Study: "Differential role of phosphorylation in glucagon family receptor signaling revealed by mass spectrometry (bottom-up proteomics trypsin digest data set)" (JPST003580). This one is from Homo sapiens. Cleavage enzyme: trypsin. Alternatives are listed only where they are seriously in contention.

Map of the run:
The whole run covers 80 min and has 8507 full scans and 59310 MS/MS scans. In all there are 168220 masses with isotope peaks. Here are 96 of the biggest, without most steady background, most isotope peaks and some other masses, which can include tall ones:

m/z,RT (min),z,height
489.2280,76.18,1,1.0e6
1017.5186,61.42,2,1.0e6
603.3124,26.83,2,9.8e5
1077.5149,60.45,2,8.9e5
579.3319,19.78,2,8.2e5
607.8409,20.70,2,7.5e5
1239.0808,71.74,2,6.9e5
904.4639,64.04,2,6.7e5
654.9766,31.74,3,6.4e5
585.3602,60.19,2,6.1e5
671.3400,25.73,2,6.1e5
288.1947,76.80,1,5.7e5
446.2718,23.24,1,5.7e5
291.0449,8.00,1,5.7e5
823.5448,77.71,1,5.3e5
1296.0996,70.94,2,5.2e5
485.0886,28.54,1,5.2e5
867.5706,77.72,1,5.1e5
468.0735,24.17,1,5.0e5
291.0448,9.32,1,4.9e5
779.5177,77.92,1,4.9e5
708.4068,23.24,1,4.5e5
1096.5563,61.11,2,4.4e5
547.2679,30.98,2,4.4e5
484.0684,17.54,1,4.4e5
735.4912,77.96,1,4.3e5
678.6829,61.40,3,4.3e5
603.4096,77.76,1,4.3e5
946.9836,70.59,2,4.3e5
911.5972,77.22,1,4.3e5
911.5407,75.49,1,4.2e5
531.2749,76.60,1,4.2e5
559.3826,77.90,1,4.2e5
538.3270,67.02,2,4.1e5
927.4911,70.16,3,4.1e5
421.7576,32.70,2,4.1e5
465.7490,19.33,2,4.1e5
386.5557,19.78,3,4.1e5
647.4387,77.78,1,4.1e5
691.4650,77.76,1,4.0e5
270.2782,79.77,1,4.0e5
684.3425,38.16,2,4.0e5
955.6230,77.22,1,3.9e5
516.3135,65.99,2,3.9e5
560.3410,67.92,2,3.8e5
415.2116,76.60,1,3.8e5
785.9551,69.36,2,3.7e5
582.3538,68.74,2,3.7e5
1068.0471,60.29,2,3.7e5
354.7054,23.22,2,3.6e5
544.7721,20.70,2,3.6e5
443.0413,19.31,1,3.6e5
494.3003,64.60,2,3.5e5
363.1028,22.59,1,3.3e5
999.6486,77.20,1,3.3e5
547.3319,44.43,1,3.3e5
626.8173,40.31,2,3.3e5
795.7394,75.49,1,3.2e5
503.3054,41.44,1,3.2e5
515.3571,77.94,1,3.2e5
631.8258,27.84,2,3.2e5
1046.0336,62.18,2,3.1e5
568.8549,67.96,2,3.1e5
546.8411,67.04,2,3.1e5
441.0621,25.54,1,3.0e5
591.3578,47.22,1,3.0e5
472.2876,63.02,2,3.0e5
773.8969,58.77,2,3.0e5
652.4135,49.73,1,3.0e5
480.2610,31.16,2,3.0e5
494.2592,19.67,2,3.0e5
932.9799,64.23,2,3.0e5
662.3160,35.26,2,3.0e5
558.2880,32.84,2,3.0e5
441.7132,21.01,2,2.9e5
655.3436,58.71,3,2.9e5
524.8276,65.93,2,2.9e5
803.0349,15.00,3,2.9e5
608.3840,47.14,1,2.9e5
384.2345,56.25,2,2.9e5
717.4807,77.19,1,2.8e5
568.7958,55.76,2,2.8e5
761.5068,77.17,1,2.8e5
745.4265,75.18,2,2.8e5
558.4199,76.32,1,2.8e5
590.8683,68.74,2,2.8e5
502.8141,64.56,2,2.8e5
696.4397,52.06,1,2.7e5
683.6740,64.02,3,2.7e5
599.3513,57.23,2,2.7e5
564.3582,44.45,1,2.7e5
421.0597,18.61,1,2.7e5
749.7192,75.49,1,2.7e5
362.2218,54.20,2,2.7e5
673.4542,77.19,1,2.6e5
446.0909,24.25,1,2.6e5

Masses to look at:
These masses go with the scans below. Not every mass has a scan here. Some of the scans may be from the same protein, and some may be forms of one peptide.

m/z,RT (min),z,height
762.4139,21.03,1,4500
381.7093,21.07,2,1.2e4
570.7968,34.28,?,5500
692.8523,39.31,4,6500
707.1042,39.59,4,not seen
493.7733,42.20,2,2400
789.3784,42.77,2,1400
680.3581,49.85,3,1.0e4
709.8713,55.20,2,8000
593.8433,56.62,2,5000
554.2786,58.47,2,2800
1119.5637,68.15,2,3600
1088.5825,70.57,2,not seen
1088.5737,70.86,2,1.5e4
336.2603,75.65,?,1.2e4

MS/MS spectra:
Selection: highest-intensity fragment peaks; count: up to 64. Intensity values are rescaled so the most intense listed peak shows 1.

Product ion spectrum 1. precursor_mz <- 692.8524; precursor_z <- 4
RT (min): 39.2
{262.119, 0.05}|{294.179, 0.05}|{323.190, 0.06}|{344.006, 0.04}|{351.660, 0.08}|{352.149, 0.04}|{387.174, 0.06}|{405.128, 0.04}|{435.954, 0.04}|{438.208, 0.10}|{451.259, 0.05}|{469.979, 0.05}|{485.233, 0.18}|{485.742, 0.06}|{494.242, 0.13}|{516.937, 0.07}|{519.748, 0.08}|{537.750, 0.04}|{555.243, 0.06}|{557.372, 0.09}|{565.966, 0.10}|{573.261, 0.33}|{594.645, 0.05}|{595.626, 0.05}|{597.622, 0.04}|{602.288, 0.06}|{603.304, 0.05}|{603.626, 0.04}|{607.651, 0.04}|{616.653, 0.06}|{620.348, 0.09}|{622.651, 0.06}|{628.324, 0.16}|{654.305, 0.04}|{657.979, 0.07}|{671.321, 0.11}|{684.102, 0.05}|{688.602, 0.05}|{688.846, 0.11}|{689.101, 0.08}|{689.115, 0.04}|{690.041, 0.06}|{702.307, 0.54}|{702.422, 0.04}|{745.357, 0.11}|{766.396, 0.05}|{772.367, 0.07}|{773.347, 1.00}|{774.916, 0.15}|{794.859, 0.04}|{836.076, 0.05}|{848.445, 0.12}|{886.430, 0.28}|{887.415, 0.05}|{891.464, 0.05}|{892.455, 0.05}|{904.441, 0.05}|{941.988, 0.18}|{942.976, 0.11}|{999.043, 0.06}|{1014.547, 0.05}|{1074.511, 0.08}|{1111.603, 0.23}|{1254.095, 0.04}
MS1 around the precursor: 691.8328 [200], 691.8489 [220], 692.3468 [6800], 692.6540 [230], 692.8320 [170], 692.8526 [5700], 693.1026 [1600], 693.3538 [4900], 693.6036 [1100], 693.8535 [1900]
Peak labels: 557.372 (y5), 1014.547 (y10), 1111.603 (y11 +P), 620.348 (y12²⁺ +K), 891.464 (y17²⁺), 594.645 (y17³⁺), 941.988 (y18²⁺ +T), 628.324 (y18³⁺), 573.261 (b5), 702.307 (b6 +E), 351.660 (b6²⁺), 773.347 (b7 +A), 387.174 (b7²⁺), 886.430 (b8 +I), 494.242 (b9²⁺ +T), 1074.511 (b10 +S), 537.750 (b10²⁺), 485.233 (b9-H2O²⁺), 602.288 (b11-H2O²⁺), 688.602 (parent-NH3⁴⁺), 262.119 (FN internal), 555.243 (PPGSSE internal), 688.846 (parent-NH3⁴⁺+i), 689.101 (parent-NH3⁴⁺+2i)
ID: RSEAEEAITSFNGHKPPGSSEPITVK
How sure: fairly confident, 90%
Source protein: ELAV-like protein 1 (ELAVL1, Q15717)

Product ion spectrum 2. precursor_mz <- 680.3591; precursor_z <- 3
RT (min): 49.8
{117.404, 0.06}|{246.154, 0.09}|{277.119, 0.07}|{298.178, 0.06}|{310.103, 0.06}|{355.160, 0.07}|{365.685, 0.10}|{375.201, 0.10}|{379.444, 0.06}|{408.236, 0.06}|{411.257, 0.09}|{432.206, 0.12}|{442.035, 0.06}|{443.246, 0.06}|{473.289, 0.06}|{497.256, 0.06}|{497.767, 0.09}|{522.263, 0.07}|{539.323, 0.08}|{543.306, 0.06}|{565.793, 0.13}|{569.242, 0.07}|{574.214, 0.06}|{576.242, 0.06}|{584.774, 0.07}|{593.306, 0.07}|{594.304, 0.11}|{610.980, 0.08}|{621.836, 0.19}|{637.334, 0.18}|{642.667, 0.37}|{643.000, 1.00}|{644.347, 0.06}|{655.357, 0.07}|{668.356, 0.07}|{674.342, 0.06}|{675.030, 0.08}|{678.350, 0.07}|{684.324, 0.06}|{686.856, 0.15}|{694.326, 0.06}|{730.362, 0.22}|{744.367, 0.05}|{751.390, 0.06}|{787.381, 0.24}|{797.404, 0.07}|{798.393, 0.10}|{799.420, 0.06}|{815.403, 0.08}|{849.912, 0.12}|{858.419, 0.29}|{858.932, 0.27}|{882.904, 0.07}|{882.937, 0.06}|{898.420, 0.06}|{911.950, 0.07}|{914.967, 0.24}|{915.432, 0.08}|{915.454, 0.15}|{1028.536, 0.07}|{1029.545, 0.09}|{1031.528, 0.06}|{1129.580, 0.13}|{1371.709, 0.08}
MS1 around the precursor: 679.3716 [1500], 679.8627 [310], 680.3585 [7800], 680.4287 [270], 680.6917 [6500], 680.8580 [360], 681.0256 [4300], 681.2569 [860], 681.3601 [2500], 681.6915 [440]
Peak labels: 246.154 (y2 +AR), 375.201 (y3 +E), 522.263 (y4 +F), 593.306 (y5 +A), 730.362 (y6 +H), 365.685 (y6²⁺), 787.381 (y7 +G), 915.454 (y8 +Q), 1028.536 (y9 +L), 1129.580 (y10 +T), 621.836 (y11²⁺ +I), 1371.709 (y12 +E), 858.419 (y15²⁺ +SQE), 914.967 (y16²⁺ +L), 642.667 (y17³⁺ +P), 411.257 (b4), 539.323 (b5 +Q), 668.356 (b6 +E), 797.404 (b7 +E), 898.420 (y8-NH3), 849.912 (y15-NH3²⁺), 674.342 (parent-H2O³⁺), 298.178 (PLS internal), 684.324 (PLSQEE internal), 1029.545 (y9+i)
ID: IPLSQEEITLQGHAFEAR
How sure: confident, 99%
Source protein: Methylcrotonoyl-CoA carboxylase subunit alpha, mitochondrial (MCCC1, Q96RQ3)

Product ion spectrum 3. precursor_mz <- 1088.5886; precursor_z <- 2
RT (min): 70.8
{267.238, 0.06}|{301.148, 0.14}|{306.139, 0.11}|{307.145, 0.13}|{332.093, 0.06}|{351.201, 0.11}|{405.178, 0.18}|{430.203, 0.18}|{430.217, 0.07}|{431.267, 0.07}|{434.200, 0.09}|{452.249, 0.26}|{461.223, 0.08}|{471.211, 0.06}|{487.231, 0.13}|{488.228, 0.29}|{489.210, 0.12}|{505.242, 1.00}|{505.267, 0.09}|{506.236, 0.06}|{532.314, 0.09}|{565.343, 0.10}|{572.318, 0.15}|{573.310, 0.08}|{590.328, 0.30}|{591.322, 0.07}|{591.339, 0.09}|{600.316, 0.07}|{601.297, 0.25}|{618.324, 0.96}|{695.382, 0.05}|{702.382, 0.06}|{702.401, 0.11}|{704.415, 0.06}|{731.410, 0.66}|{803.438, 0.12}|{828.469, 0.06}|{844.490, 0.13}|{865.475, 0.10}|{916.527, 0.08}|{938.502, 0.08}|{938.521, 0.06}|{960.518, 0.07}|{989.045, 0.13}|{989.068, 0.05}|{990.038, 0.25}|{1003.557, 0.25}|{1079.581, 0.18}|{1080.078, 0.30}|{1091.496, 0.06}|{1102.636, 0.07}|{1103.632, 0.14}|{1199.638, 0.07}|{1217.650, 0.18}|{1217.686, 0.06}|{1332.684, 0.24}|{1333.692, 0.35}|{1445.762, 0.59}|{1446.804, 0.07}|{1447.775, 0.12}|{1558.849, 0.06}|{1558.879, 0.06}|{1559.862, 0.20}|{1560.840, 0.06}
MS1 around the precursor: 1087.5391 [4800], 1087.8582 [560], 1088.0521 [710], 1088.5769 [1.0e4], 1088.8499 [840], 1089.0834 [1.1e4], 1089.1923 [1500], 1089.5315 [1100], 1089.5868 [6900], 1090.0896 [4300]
Peak labels: 351.201 (y3 +FGK), 452.249 (y4 +T), 565.343 (y5 +L), 702.401 (y6 +H), 803.438 (y7 +T), 916.527 (y8 +L), 1003.557 (y9 +S), 1102.636 (y10 +V), 1217.650 (y11 +D), 1332.684 (y12 +D), 1445.762 (y13 +L), 1558.849 (y14 +I), 938.521 (y17²⁺ +FGL), 989.045 (y18²⁺ +T), 301.148 (b3 +(+57.02)-AAT), 505.242 (b5 +FG), 618.324 (b6 +L), 731.410 (b7 +I), 844.490 (b8 +L), 1199.638 (y11-H2O), 430.203 (b4-H2O), 487.231 (b5-H2O), 600.316 (b6-H2O), 590.328 (a6), 1079.581 (parent-H2O²⁺), 1080.078 (parent-NH3²⁺), 431.267 (FGLI internal), 1333.692 (y12+i)
ID: (+57.02)-AATFGLILDDVSLTHLTFGK
How sure: leaning, 75%
Other candidates: anything else, doubtful, 25%
Source protein: Prohibitin 1 (PHB1, P35232), if the peptide is right

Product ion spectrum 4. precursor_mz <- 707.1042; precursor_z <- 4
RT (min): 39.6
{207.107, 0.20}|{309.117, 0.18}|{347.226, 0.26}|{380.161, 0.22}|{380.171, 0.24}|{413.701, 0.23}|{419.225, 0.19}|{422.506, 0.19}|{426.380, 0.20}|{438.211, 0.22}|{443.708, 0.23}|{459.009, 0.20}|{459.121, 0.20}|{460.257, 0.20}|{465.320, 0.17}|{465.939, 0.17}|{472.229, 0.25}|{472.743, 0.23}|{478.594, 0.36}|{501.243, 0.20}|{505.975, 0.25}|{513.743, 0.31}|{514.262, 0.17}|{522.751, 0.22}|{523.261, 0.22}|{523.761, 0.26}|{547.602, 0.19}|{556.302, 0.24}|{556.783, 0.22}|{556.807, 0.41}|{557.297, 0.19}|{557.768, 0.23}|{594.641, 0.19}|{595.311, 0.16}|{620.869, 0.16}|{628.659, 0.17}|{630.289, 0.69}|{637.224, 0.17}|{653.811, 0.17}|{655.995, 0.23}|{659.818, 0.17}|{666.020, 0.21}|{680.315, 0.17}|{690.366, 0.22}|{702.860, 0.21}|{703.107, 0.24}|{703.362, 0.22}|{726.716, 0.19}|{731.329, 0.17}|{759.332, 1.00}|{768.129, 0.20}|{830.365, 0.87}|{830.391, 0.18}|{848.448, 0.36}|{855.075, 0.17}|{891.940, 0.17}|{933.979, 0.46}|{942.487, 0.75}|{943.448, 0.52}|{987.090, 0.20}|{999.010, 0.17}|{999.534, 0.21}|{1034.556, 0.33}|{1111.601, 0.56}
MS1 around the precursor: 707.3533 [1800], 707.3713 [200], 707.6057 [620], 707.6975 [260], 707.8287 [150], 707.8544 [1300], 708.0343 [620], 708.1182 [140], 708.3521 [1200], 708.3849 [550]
Peak labels: 347.226 (y3 +TVK), 1111.601 (y11), 556.302 (y11²⁺), 478.594 (y14³⁺ +GHK), 594.641 (y17³⁺ +SFN), 666.020 (y19³⁺ +IT), 501.243 (b4), 630.289 (b5 +E), 759.332 (b6 +E), 380.171 (b6²⁺), 830.365 (b7 +A), 943.448 (b8 +I), 472.229 (b8²⁺), 522.751 (b9²⁺ +T), 655.995 (b18³⁺), 513.743 (b9-H2O²⁺), 731.329 (a6), 702.860 (parent-NH3⁴⁺), 703.107 (parent-NH3⁴⁺+i), 703.362 (parent-NH3⁴⁺+2i)
ID: (+57.02)-RSEAEEAITSFNGHKPPGSSEPITVK
How sure: doubtful, 30%
Other candidates: anything else, leaning, 70%
Source protein: ELAV-like protein 1 (ELAVL1, Q15717), if the peptide is right

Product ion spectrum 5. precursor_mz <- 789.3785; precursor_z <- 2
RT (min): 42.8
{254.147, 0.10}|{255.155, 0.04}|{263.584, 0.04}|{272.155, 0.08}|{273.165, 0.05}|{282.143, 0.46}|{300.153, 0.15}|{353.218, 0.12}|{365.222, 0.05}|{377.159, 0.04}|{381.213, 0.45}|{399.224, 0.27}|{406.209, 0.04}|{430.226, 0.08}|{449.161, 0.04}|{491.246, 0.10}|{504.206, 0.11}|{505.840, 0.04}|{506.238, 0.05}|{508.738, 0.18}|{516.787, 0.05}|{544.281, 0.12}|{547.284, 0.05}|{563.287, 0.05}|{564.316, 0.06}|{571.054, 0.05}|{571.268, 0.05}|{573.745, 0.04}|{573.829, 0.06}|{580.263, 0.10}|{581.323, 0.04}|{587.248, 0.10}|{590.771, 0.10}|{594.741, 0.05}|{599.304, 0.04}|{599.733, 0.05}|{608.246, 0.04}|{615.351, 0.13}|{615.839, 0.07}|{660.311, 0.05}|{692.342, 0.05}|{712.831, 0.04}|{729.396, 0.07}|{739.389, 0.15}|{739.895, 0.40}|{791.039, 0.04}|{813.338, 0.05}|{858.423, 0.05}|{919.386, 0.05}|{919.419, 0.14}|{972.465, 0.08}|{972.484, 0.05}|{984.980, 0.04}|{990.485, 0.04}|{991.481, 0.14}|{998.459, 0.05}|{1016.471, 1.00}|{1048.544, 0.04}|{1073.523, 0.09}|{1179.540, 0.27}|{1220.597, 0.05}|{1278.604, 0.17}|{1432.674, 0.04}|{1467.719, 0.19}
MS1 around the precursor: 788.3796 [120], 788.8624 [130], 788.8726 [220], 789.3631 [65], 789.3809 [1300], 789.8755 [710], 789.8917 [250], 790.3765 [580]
Peak labels: 430.226 (y4), 919.419 (y8), 1016.471 (y9 +P), 508.738 (y9²⁺), 1179.540 (y10 +Y), 1278.604 (y11 +V), 300.153 (b2 +(+57.02)-EL), 399.224 (b3 +V), 998.459 (y9-H2O), 282.143 (b2-H2O), 381.213 (b3-H2O), 587.248 (PPDYN internal)
ID: (+57.02)-ELVYPPDYNPEGK
How sure: tentative, 45%
Other candidates: E(+57.02)LVYPPDYNPEGK, doubtful, 15%; anything else, tentative, 40%
The site of the modification is ambiguous.
Source protein: X-ray repair cross-complementing protein 6 (XRCC6, P12956), if the peptide is right

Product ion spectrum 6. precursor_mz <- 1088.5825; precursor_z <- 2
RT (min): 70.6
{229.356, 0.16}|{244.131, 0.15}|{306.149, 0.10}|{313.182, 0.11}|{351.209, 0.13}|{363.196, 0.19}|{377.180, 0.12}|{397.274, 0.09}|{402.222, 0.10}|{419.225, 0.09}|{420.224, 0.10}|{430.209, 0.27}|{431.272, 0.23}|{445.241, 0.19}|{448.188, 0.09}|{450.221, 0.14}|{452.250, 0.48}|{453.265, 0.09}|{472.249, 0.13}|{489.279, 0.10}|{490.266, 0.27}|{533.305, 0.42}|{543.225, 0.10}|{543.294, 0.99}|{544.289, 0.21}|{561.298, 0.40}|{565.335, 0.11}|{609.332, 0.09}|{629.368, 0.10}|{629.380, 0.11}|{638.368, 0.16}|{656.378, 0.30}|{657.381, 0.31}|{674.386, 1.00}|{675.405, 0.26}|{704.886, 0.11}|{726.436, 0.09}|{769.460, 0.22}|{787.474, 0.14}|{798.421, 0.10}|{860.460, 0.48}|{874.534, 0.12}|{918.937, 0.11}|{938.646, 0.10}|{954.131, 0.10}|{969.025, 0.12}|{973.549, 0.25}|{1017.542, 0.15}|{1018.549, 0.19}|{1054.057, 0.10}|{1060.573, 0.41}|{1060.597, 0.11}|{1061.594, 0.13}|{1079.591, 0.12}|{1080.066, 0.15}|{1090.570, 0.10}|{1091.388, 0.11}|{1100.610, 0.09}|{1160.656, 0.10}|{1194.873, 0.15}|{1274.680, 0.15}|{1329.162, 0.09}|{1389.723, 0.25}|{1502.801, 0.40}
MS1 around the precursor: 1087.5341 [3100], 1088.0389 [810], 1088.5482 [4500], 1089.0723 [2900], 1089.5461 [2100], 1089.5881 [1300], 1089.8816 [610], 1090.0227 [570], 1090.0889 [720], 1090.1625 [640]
Peak labels: 351.209 (y3 +FGK), 452.250 (y4 +T), 565.335 (y5 +L), 860.460 (y7 +TH(+57.02)), 973.549 (y8 +L), 1060.573 (y9 +S), 1274.680 (y11 +DV), 1389.723 (y12 +D), 1502.801 (y13 +L), 244.131 (b3 +AAT), 561.298 (b6 +FGL), 674.386 (b7 +I), 787.474 (b8 +L), 1017.542 (b10 +DD), 430.209 (b5-H2O), 543.294 (b6-H2O), 656.378 (b7-H2O), 769.460 (b8-H2O), 1079.591 (parent-H2O²⁺), 1080.066 (parent-NH3²⁺), 377.180 (ATFG internal)
ID: AATFGLILDDVSLTH(+57.02)LTFGK
How sure: leaning, 75%
Other candidates: anything else, doubtful, 25%
Source protein: Prohibitin 1 (PHB1, P35232), if the peptide is right

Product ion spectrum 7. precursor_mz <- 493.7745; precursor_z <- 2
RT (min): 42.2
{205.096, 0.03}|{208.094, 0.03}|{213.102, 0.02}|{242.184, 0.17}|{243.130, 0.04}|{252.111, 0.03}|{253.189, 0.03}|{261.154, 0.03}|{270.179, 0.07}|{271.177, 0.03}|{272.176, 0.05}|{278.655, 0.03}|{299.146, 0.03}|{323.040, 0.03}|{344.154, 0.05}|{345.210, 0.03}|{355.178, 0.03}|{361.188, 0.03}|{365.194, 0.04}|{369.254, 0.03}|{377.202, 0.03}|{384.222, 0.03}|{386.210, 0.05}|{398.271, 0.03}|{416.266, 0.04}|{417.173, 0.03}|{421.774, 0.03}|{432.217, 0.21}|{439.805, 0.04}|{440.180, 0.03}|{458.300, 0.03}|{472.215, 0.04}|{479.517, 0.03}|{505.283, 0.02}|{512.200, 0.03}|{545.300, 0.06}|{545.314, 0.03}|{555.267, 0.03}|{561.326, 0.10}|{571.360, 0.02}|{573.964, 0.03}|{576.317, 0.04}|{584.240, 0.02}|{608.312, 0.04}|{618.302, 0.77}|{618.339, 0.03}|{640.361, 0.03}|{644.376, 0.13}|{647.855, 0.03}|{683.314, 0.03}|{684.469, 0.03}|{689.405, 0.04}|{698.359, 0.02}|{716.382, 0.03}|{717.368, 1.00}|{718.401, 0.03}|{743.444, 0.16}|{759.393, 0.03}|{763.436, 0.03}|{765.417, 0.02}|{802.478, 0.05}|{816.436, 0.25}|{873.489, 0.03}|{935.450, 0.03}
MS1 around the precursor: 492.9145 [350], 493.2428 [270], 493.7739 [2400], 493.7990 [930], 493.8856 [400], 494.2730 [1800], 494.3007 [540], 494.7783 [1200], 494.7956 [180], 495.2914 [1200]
Peak labels: 361.188 (y3 +ADR), 432.217 (y4 +A), 618.302 (y5 +W), 717.368 (y6 +V), 816.436 (y7 +V), 270.179 (b2 +(+57.02)-LV), 369.254 (b3 +V), 344.154 (y3-NH3), 242.184 (a2)
ID: (+57.02)-LVVWAADR
How sure: fairly confident, 85%
Other candidates: anything else, doubtful, 15%
Source protein: Methylcrotonoyl-CoA carboxylase subunit alpha, mitochondrial (MCCC1, Q96RQ3)

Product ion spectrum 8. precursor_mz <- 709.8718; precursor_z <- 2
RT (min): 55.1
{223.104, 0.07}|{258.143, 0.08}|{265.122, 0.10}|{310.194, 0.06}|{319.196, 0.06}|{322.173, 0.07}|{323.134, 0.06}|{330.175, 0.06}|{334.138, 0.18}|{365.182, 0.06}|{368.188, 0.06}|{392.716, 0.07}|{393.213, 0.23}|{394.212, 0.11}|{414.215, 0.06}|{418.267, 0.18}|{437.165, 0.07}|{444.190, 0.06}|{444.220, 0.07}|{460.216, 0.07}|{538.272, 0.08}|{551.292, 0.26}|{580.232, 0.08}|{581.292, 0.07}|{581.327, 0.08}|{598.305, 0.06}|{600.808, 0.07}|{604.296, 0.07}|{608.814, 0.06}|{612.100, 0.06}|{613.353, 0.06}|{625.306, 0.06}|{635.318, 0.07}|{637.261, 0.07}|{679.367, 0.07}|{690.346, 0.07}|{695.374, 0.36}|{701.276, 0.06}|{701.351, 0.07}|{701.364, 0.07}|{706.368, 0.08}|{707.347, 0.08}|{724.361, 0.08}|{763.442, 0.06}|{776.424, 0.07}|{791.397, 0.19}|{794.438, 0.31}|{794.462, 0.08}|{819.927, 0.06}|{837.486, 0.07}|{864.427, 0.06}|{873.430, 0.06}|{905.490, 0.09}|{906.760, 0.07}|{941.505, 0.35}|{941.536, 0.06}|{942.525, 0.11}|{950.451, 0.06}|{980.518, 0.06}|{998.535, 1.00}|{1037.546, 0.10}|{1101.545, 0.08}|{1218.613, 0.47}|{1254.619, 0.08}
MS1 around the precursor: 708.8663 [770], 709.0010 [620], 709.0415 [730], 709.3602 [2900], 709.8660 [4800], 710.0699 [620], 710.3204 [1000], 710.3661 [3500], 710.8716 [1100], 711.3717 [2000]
Peak labels: 319.196 (y3 +TAK), 418.267 (y4 +V), 581.327 (y5 +Y), 695.374 (y6 +N), 794.438 (y7 +V), 941.505 (y8 +F), 998.535 (y9 +G), 581.292 (y10²⁺ +Y), 1218.613 (y11 +G), 258.143 (b3 +SLG), 625.306 (b6 +YGF), 724.361 (b7 +V), 776.424 (y7-H2O), 980.518 (y9-H2O), 600.808 (y11-H2O²⁺), 460.216 (b5-H2O), 1254.619 (b12-H2O), 701.351 (parent-NH3²⁺)
ID: SLGYGFVNYVTAK
How sure: confident, 99%
Source protein: ELAV-like protein 1 (ELAVL1, Q15717)

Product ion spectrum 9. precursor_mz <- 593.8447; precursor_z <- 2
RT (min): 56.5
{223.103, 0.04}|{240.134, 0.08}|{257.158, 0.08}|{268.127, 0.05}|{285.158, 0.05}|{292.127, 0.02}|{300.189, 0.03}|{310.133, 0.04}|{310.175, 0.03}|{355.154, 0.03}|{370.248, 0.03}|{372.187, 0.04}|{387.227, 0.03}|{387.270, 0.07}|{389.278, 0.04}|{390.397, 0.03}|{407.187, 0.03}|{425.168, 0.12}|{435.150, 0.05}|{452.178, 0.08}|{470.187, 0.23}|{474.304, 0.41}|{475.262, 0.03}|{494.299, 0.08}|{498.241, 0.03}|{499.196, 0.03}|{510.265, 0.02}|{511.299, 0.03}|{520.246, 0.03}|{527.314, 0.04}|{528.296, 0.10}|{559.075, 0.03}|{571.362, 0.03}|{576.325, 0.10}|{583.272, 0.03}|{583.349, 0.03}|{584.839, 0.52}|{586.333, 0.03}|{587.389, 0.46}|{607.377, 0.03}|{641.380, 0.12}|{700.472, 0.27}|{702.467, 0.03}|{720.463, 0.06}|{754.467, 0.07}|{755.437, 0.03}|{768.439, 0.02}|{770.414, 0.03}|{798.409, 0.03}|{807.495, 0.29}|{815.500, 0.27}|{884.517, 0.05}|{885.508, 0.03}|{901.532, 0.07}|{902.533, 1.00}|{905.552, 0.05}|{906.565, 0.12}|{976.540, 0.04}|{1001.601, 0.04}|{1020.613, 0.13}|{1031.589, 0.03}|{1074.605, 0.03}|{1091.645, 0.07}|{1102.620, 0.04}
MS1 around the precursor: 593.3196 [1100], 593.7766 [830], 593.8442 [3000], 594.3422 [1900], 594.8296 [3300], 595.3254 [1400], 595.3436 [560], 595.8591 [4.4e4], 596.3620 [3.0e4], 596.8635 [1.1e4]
Peak labels: 387.270 (y3 +VLR), 474.304 (y4 +S), 587.389 (y5 +I), 700.472 (y6 +L), 815.500 (y7 +D), 902.533 (y8 +S), 1001.601 (y9 +V), 285.158 (b2 +(+57.02)-QV), 372.187 (b3 +S), 370.248 (y3-NH3), 884.517 (y8-H2O), 885.508 (y8-NH3), 268.127 (b2-NH3), 470.187 (b4-NH3), 583.272 (b5-NH3), 257.158 (a2), 584.839 (parent-H2O²⁺)
ID: (+57.02)-QVSDLISVLR
How sure: leaning, 80%
Other candidates: anything else, doubtful, 20%
Source protein: Probable ATP-dependent RNA helicase DDX5 (DDX5, P17844), if the peptide is right

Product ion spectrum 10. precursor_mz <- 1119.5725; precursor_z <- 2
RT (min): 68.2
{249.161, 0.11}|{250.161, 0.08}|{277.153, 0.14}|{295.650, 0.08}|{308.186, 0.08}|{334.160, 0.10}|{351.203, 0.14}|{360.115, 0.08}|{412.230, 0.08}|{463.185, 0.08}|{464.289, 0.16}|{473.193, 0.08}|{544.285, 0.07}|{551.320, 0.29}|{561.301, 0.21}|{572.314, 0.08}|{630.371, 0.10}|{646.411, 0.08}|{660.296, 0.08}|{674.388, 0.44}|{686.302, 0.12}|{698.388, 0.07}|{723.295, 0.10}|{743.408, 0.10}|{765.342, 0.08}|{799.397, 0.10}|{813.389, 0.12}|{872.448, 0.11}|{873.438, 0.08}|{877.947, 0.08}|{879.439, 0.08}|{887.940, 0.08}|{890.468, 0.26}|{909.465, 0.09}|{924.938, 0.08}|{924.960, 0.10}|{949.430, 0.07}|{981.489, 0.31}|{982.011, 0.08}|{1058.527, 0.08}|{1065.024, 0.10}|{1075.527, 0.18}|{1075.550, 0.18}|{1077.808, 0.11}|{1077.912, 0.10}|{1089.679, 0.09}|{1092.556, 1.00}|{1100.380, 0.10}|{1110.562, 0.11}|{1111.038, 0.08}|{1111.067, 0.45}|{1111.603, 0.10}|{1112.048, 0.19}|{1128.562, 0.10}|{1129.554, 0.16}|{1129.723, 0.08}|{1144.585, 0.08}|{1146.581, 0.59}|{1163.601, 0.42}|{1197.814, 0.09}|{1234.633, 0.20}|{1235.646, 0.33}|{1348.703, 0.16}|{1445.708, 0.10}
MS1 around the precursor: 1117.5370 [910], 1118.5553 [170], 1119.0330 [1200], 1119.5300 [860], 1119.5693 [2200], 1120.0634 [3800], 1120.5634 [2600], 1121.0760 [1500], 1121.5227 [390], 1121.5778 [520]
Peak labels: -
ID: unidentified

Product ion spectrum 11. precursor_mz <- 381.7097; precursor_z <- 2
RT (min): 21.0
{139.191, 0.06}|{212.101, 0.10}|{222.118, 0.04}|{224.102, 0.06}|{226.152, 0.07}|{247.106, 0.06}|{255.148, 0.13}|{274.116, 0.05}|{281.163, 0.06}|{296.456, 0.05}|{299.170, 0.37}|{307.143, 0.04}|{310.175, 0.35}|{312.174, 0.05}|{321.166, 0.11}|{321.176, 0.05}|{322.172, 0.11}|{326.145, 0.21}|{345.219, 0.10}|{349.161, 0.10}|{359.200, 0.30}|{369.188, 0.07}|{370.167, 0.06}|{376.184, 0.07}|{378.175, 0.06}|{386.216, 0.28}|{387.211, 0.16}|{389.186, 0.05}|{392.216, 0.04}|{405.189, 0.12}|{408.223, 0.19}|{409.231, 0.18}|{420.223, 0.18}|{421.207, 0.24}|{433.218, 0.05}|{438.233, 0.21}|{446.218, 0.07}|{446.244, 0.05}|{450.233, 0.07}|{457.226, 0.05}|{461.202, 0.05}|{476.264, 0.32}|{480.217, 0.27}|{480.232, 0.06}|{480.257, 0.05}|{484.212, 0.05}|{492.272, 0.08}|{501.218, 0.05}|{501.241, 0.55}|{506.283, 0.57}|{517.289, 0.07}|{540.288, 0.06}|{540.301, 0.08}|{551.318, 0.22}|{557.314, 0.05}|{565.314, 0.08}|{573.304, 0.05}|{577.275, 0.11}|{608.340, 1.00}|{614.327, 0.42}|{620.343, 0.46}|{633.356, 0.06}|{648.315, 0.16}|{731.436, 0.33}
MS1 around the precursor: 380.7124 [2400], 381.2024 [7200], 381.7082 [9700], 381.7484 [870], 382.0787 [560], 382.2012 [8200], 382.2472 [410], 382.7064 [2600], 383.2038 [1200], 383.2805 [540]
Peak labels: 310.175 (y2 +YK), 438.233 (y3 +Q), 551.318 (y4 +L), 608.340 (y5 +G), 212.101 (b3 +GPG), 420.223 (y3-H2O), 421.207 (y3-NH3), 299.170 (GLQ internal)
ID: GPGLQYK
How sure: fairly confident, 95%
Source protein: Neuronal cell adhesion molecule (NRCAM, Q92823)

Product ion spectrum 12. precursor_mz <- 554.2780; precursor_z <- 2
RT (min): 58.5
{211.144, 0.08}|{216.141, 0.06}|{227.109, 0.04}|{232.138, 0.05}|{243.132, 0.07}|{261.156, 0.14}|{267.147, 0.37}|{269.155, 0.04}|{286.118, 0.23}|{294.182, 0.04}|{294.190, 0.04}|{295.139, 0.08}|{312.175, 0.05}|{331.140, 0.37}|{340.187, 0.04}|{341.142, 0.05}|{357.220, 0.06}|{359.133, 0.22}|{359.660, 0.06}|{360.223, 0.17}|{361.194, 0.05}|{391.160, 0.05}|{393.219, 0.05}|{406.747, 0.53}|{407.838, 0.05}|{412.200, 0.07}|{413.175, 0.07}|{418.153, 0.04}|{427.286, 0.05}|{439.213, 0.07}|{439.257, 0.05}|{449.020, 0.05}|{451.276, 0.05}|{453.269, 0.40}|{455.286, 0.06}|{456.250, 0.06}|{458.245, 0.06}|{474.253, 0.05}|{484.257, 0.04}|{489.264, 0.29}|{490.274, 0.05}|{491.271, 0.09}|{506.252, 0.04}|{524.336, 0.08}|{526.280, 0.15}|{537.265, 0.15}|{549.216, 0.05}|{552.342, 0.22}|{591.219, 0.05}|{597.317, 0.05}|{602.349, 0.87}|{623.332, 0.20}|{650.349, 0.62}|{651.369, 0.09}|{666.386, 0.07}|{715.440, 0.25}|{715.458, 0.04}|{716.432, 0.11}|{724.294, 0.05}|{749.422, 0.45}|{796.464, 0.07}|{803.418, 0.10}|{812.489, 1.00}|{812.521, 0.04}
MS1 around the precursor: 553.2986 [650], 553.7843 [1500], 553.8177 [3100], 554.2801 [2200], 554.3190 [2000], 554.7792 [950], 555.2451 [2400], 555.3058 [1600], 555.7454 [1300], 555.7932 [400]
Peak labels: 294.182 (y2 +FK), 537.265 (y4 +NE), 650.349 (y5 +L), 749.422 (y6 +V), 359.133 (b2 +(+57.02)-DW), 331.140 (a2)
ID: (+57.02)-DWVLNEFK
How sure: tentative, 40%
Other candidates: D(+57.02)WVLNEFK, doubtful, 10%; anything else, tentative, 50%
The site of the modification is ambiguous.
Source protein: Probable ATP-dependent RNA helicase DDX5 (DDX5, P17844), if the peptide is right

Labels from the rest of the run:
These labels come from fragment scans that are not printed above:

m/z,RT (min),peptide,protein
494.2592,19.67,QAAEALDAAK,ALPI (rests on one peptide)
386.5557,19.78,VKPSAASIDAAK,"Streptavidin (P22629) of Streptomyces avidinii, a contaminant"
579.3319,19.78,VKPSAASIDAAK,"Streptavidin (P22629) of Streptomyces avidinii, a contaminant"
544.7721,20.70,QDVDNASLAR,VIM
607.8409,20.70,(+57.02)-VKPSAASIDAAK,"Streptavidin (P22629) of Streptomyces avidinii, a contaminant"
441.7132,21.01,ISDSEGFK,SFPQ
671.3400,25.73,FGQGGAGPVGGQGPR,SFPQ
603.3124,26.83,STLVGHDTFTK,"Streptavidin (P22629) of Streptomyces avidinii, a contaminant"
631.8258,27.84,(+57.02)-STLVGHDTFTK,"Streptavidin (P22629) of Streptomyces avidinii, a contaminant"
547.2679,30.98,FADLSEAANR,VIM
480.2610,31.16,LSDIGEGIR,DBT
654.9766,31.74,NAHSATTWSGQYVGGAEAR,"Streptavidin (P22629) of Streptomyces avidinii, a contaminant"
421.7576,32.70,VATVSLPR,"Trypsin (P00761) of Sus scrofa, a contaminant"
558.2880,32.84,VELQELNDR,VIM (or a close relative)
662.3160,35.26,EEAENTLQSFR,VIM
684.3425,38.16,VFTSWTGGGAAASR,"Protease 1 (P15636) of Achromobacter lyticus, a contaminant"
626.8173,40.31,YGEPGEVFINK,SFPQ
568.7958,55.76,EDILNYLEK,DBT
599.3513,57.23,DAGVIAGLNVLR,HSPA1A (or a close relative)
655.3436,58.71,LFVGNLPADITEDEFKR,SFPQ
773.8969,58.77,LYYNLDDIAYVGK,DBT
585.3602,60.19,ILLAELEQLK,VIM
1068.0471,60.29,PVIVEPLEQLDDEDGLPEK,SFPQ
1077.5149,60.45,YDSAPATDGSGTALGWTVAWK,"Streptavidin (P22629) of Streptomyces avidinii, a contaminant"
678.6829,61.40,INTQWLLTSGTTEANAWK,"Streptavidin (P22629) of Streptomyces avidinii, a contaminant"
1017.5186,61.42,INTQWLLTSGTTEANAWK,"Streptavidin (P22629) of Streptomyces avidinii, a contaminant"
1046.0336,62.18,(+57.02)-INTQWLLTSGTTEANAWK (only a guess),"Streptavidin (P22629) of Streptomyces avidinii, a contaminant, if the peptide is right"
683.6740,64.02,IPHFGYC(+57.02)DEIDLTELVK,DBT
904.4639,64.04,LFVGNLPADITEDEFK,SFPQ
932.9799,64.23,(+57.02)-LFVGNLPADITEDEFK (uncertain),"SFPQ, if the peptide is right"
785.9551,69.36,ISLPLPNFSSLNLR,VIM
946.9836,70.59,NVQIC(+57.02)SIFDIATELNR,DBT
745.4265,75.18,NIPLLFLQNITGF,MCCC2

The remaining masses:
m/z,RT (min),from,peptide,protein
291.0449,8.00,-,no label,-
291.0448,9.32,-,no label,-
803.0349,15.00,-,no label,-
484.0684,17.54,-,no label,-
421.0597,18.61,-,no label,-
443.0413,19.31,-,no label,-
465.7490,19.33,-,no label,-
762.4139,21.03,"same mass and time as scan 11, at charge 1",GPGLQYK,NRCAM
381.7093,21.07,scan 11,GPGLQYK,NRCAM
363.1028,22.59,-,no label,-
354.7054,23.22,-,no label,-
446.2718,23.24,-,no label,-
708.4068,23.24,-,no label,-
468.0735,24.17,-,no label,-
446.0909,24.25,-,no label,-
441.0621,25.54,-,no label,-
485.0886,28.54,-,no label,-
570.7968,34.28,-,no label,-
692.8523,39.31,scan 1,RSEAEEAITSFNGHKPPGSSEPITVK,ELAVL1
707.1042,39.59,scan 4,(+57.02)-RSEAEEAITSFNGHKPPGSSEPITVK (only a guess),"ELAVL1, if the peptide is right"
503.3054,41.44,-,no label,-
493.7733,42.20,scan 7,(+57.02)-LVVWAADR,MCCC1
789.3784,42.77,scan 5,(+57.02)-ELVYPPDYNPEGK (only a guess),"XRCC6, if the peptide is right"
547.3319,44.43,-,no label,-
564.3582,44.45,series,"likely an ethoxylated polymer, in a series with steps of C2H4O",-
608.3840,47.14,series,"likely an ethoxylated polymer, in a series with steps of C2H4O",-
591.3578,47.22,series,"likely an ethoxylated polymer, in a series with steps of C2H4O",-
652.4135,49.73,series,"likely an ethoxylated polymer, in a series with steps of C2H4O",-
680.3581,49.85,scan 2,IPLSQEEITLQGHAFEAR,MCCC1
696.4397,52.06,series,"likely an ethoxylated polymer, in a series with steps of C2H4O",-
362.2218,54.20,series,"likely an ethoxylated polymer, in a series with steps of C2H4O",-
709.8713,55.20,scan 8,SLGYGFVNYVTAK,ELAVL1
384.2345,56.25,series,"likely an ethoxylated polymer, in a series with steps of C2H4O",-
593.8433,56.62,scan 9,(+57.02)-QVSDLISVLR (uncertain),"DDX5, if the peptide is right"
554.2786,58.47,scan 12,(+57.02)-DWVLNEFK (only a guess),"DDX5, if the peptide is right"
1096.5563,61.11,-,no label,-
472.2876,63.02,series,"likely an ethoxylated polymer, in a series with steps of C2H4O",-
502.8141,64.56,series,"likely an ethoxylated polymer, in a series with steps of C2H4O",-
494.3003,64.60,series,"likely an ethoxylated polymer, in a series with steps of C2H4O",-
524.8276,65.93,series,"likely an ethoxylated polymer, in a series with steps of C2H4O",-
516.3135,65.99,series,"likely an ethoxylated polymer, in a series with steps of C2H4O",-
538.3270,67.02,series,"likely an ethoxylated polymer, in a series with steps of C2H4O",-
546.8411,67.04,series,"likely an ethoxylated polymer, in a series with steps of C2H4O",-
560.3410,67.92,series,"likely an ethoxylated polymer, in a series with steps of C2H4O",-
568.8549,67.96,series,"likely an ethoxylated polymer, in a series with steps of C2H4O",-
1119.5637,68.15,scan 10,no label,-
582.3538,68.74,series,"likely an ethoxylated polymer, in a series with steps of C2H4O",-
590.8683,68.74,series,"likely an ethoxylated polymer, in a series with steps of C2H4O",-
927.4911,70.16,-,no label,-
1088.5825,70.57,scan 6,AATFGLILDDVSLTH(+57.02)LTFGK (uncertain),"PHB1, if the peptide is right"
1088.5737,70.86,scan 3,(+57.02)-AATFGLILDDVSLTHLTFGK (uncertain),"PHB1, if the peptide is right"
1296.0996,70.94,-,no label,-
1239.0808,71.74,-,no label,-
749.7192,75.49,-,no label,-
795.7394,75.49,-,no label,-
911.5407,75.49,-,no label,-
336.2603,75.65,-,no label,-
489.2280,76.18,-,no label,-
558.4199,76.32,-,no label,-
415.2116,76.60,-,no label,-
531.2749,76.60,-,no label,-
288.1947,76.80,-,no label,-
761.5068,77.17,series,"likely an ethoxylated polymer, in a series with steps of C2H4O",-
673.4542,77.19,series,"likely an ethoxylated polymer, in a series with steps of C2H4O",-
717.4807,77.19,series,"likely an ethoxylated polymer, in a series with steps of C2H4O",-
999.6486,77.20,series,"likely an ethoxylated polymer, in a series with steps of C2H4O",-
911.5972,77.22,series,"likely an ethoxylated polymer, in a series with steps of C2H4O",-
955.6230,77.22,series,"likely an ethoxylated polymer, in a series with steps of C2H4O",-
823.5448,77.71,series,"likely an ethoxylated polymer, in a series with steps of C2H4O",-
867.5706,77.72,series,"likely an ethoxylated polymer, in a series with steps of C2H4O",-
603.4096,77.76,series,"likely an ethoxylated polymer, in a series with steps of C2H4O",-
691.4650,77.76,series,"likely an ethoxylated polymer, in a series with steps of C2H4O",-
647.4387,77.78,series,"likely an ethoxylated polymer, in a series with steps of C2H4O",-
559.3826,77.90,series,"likely an ethoxylated polymer, in a series with steps of C2H4O",-
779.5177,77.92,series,"likely an ethoxylated polymer, in a series with steps of C2H4O",-
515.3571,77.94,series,"likely an ethoxylated polymer, in a series with steps of C2H4O",-
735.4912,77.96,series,"likely an ethoxylated polymer, in a series with steps of C2H4O",-
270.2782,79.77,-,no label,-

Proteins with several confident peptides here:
- Scans 1 and 8: 2 peptides of ELAV-like protein 1 (ELAVL1, Q15717). These scans cover residues 60-72 and 157-182 of its 326 residues. Scan 4 may belong here too.
- Scans 2 and 7: 2 peptides of Methylcrotonoyl-CoA carboxylase subunit alpha, mitochondrial (MCCC1, Q96RQ3). These scans cover residues 368-385 and 437-444 of its 725 residues.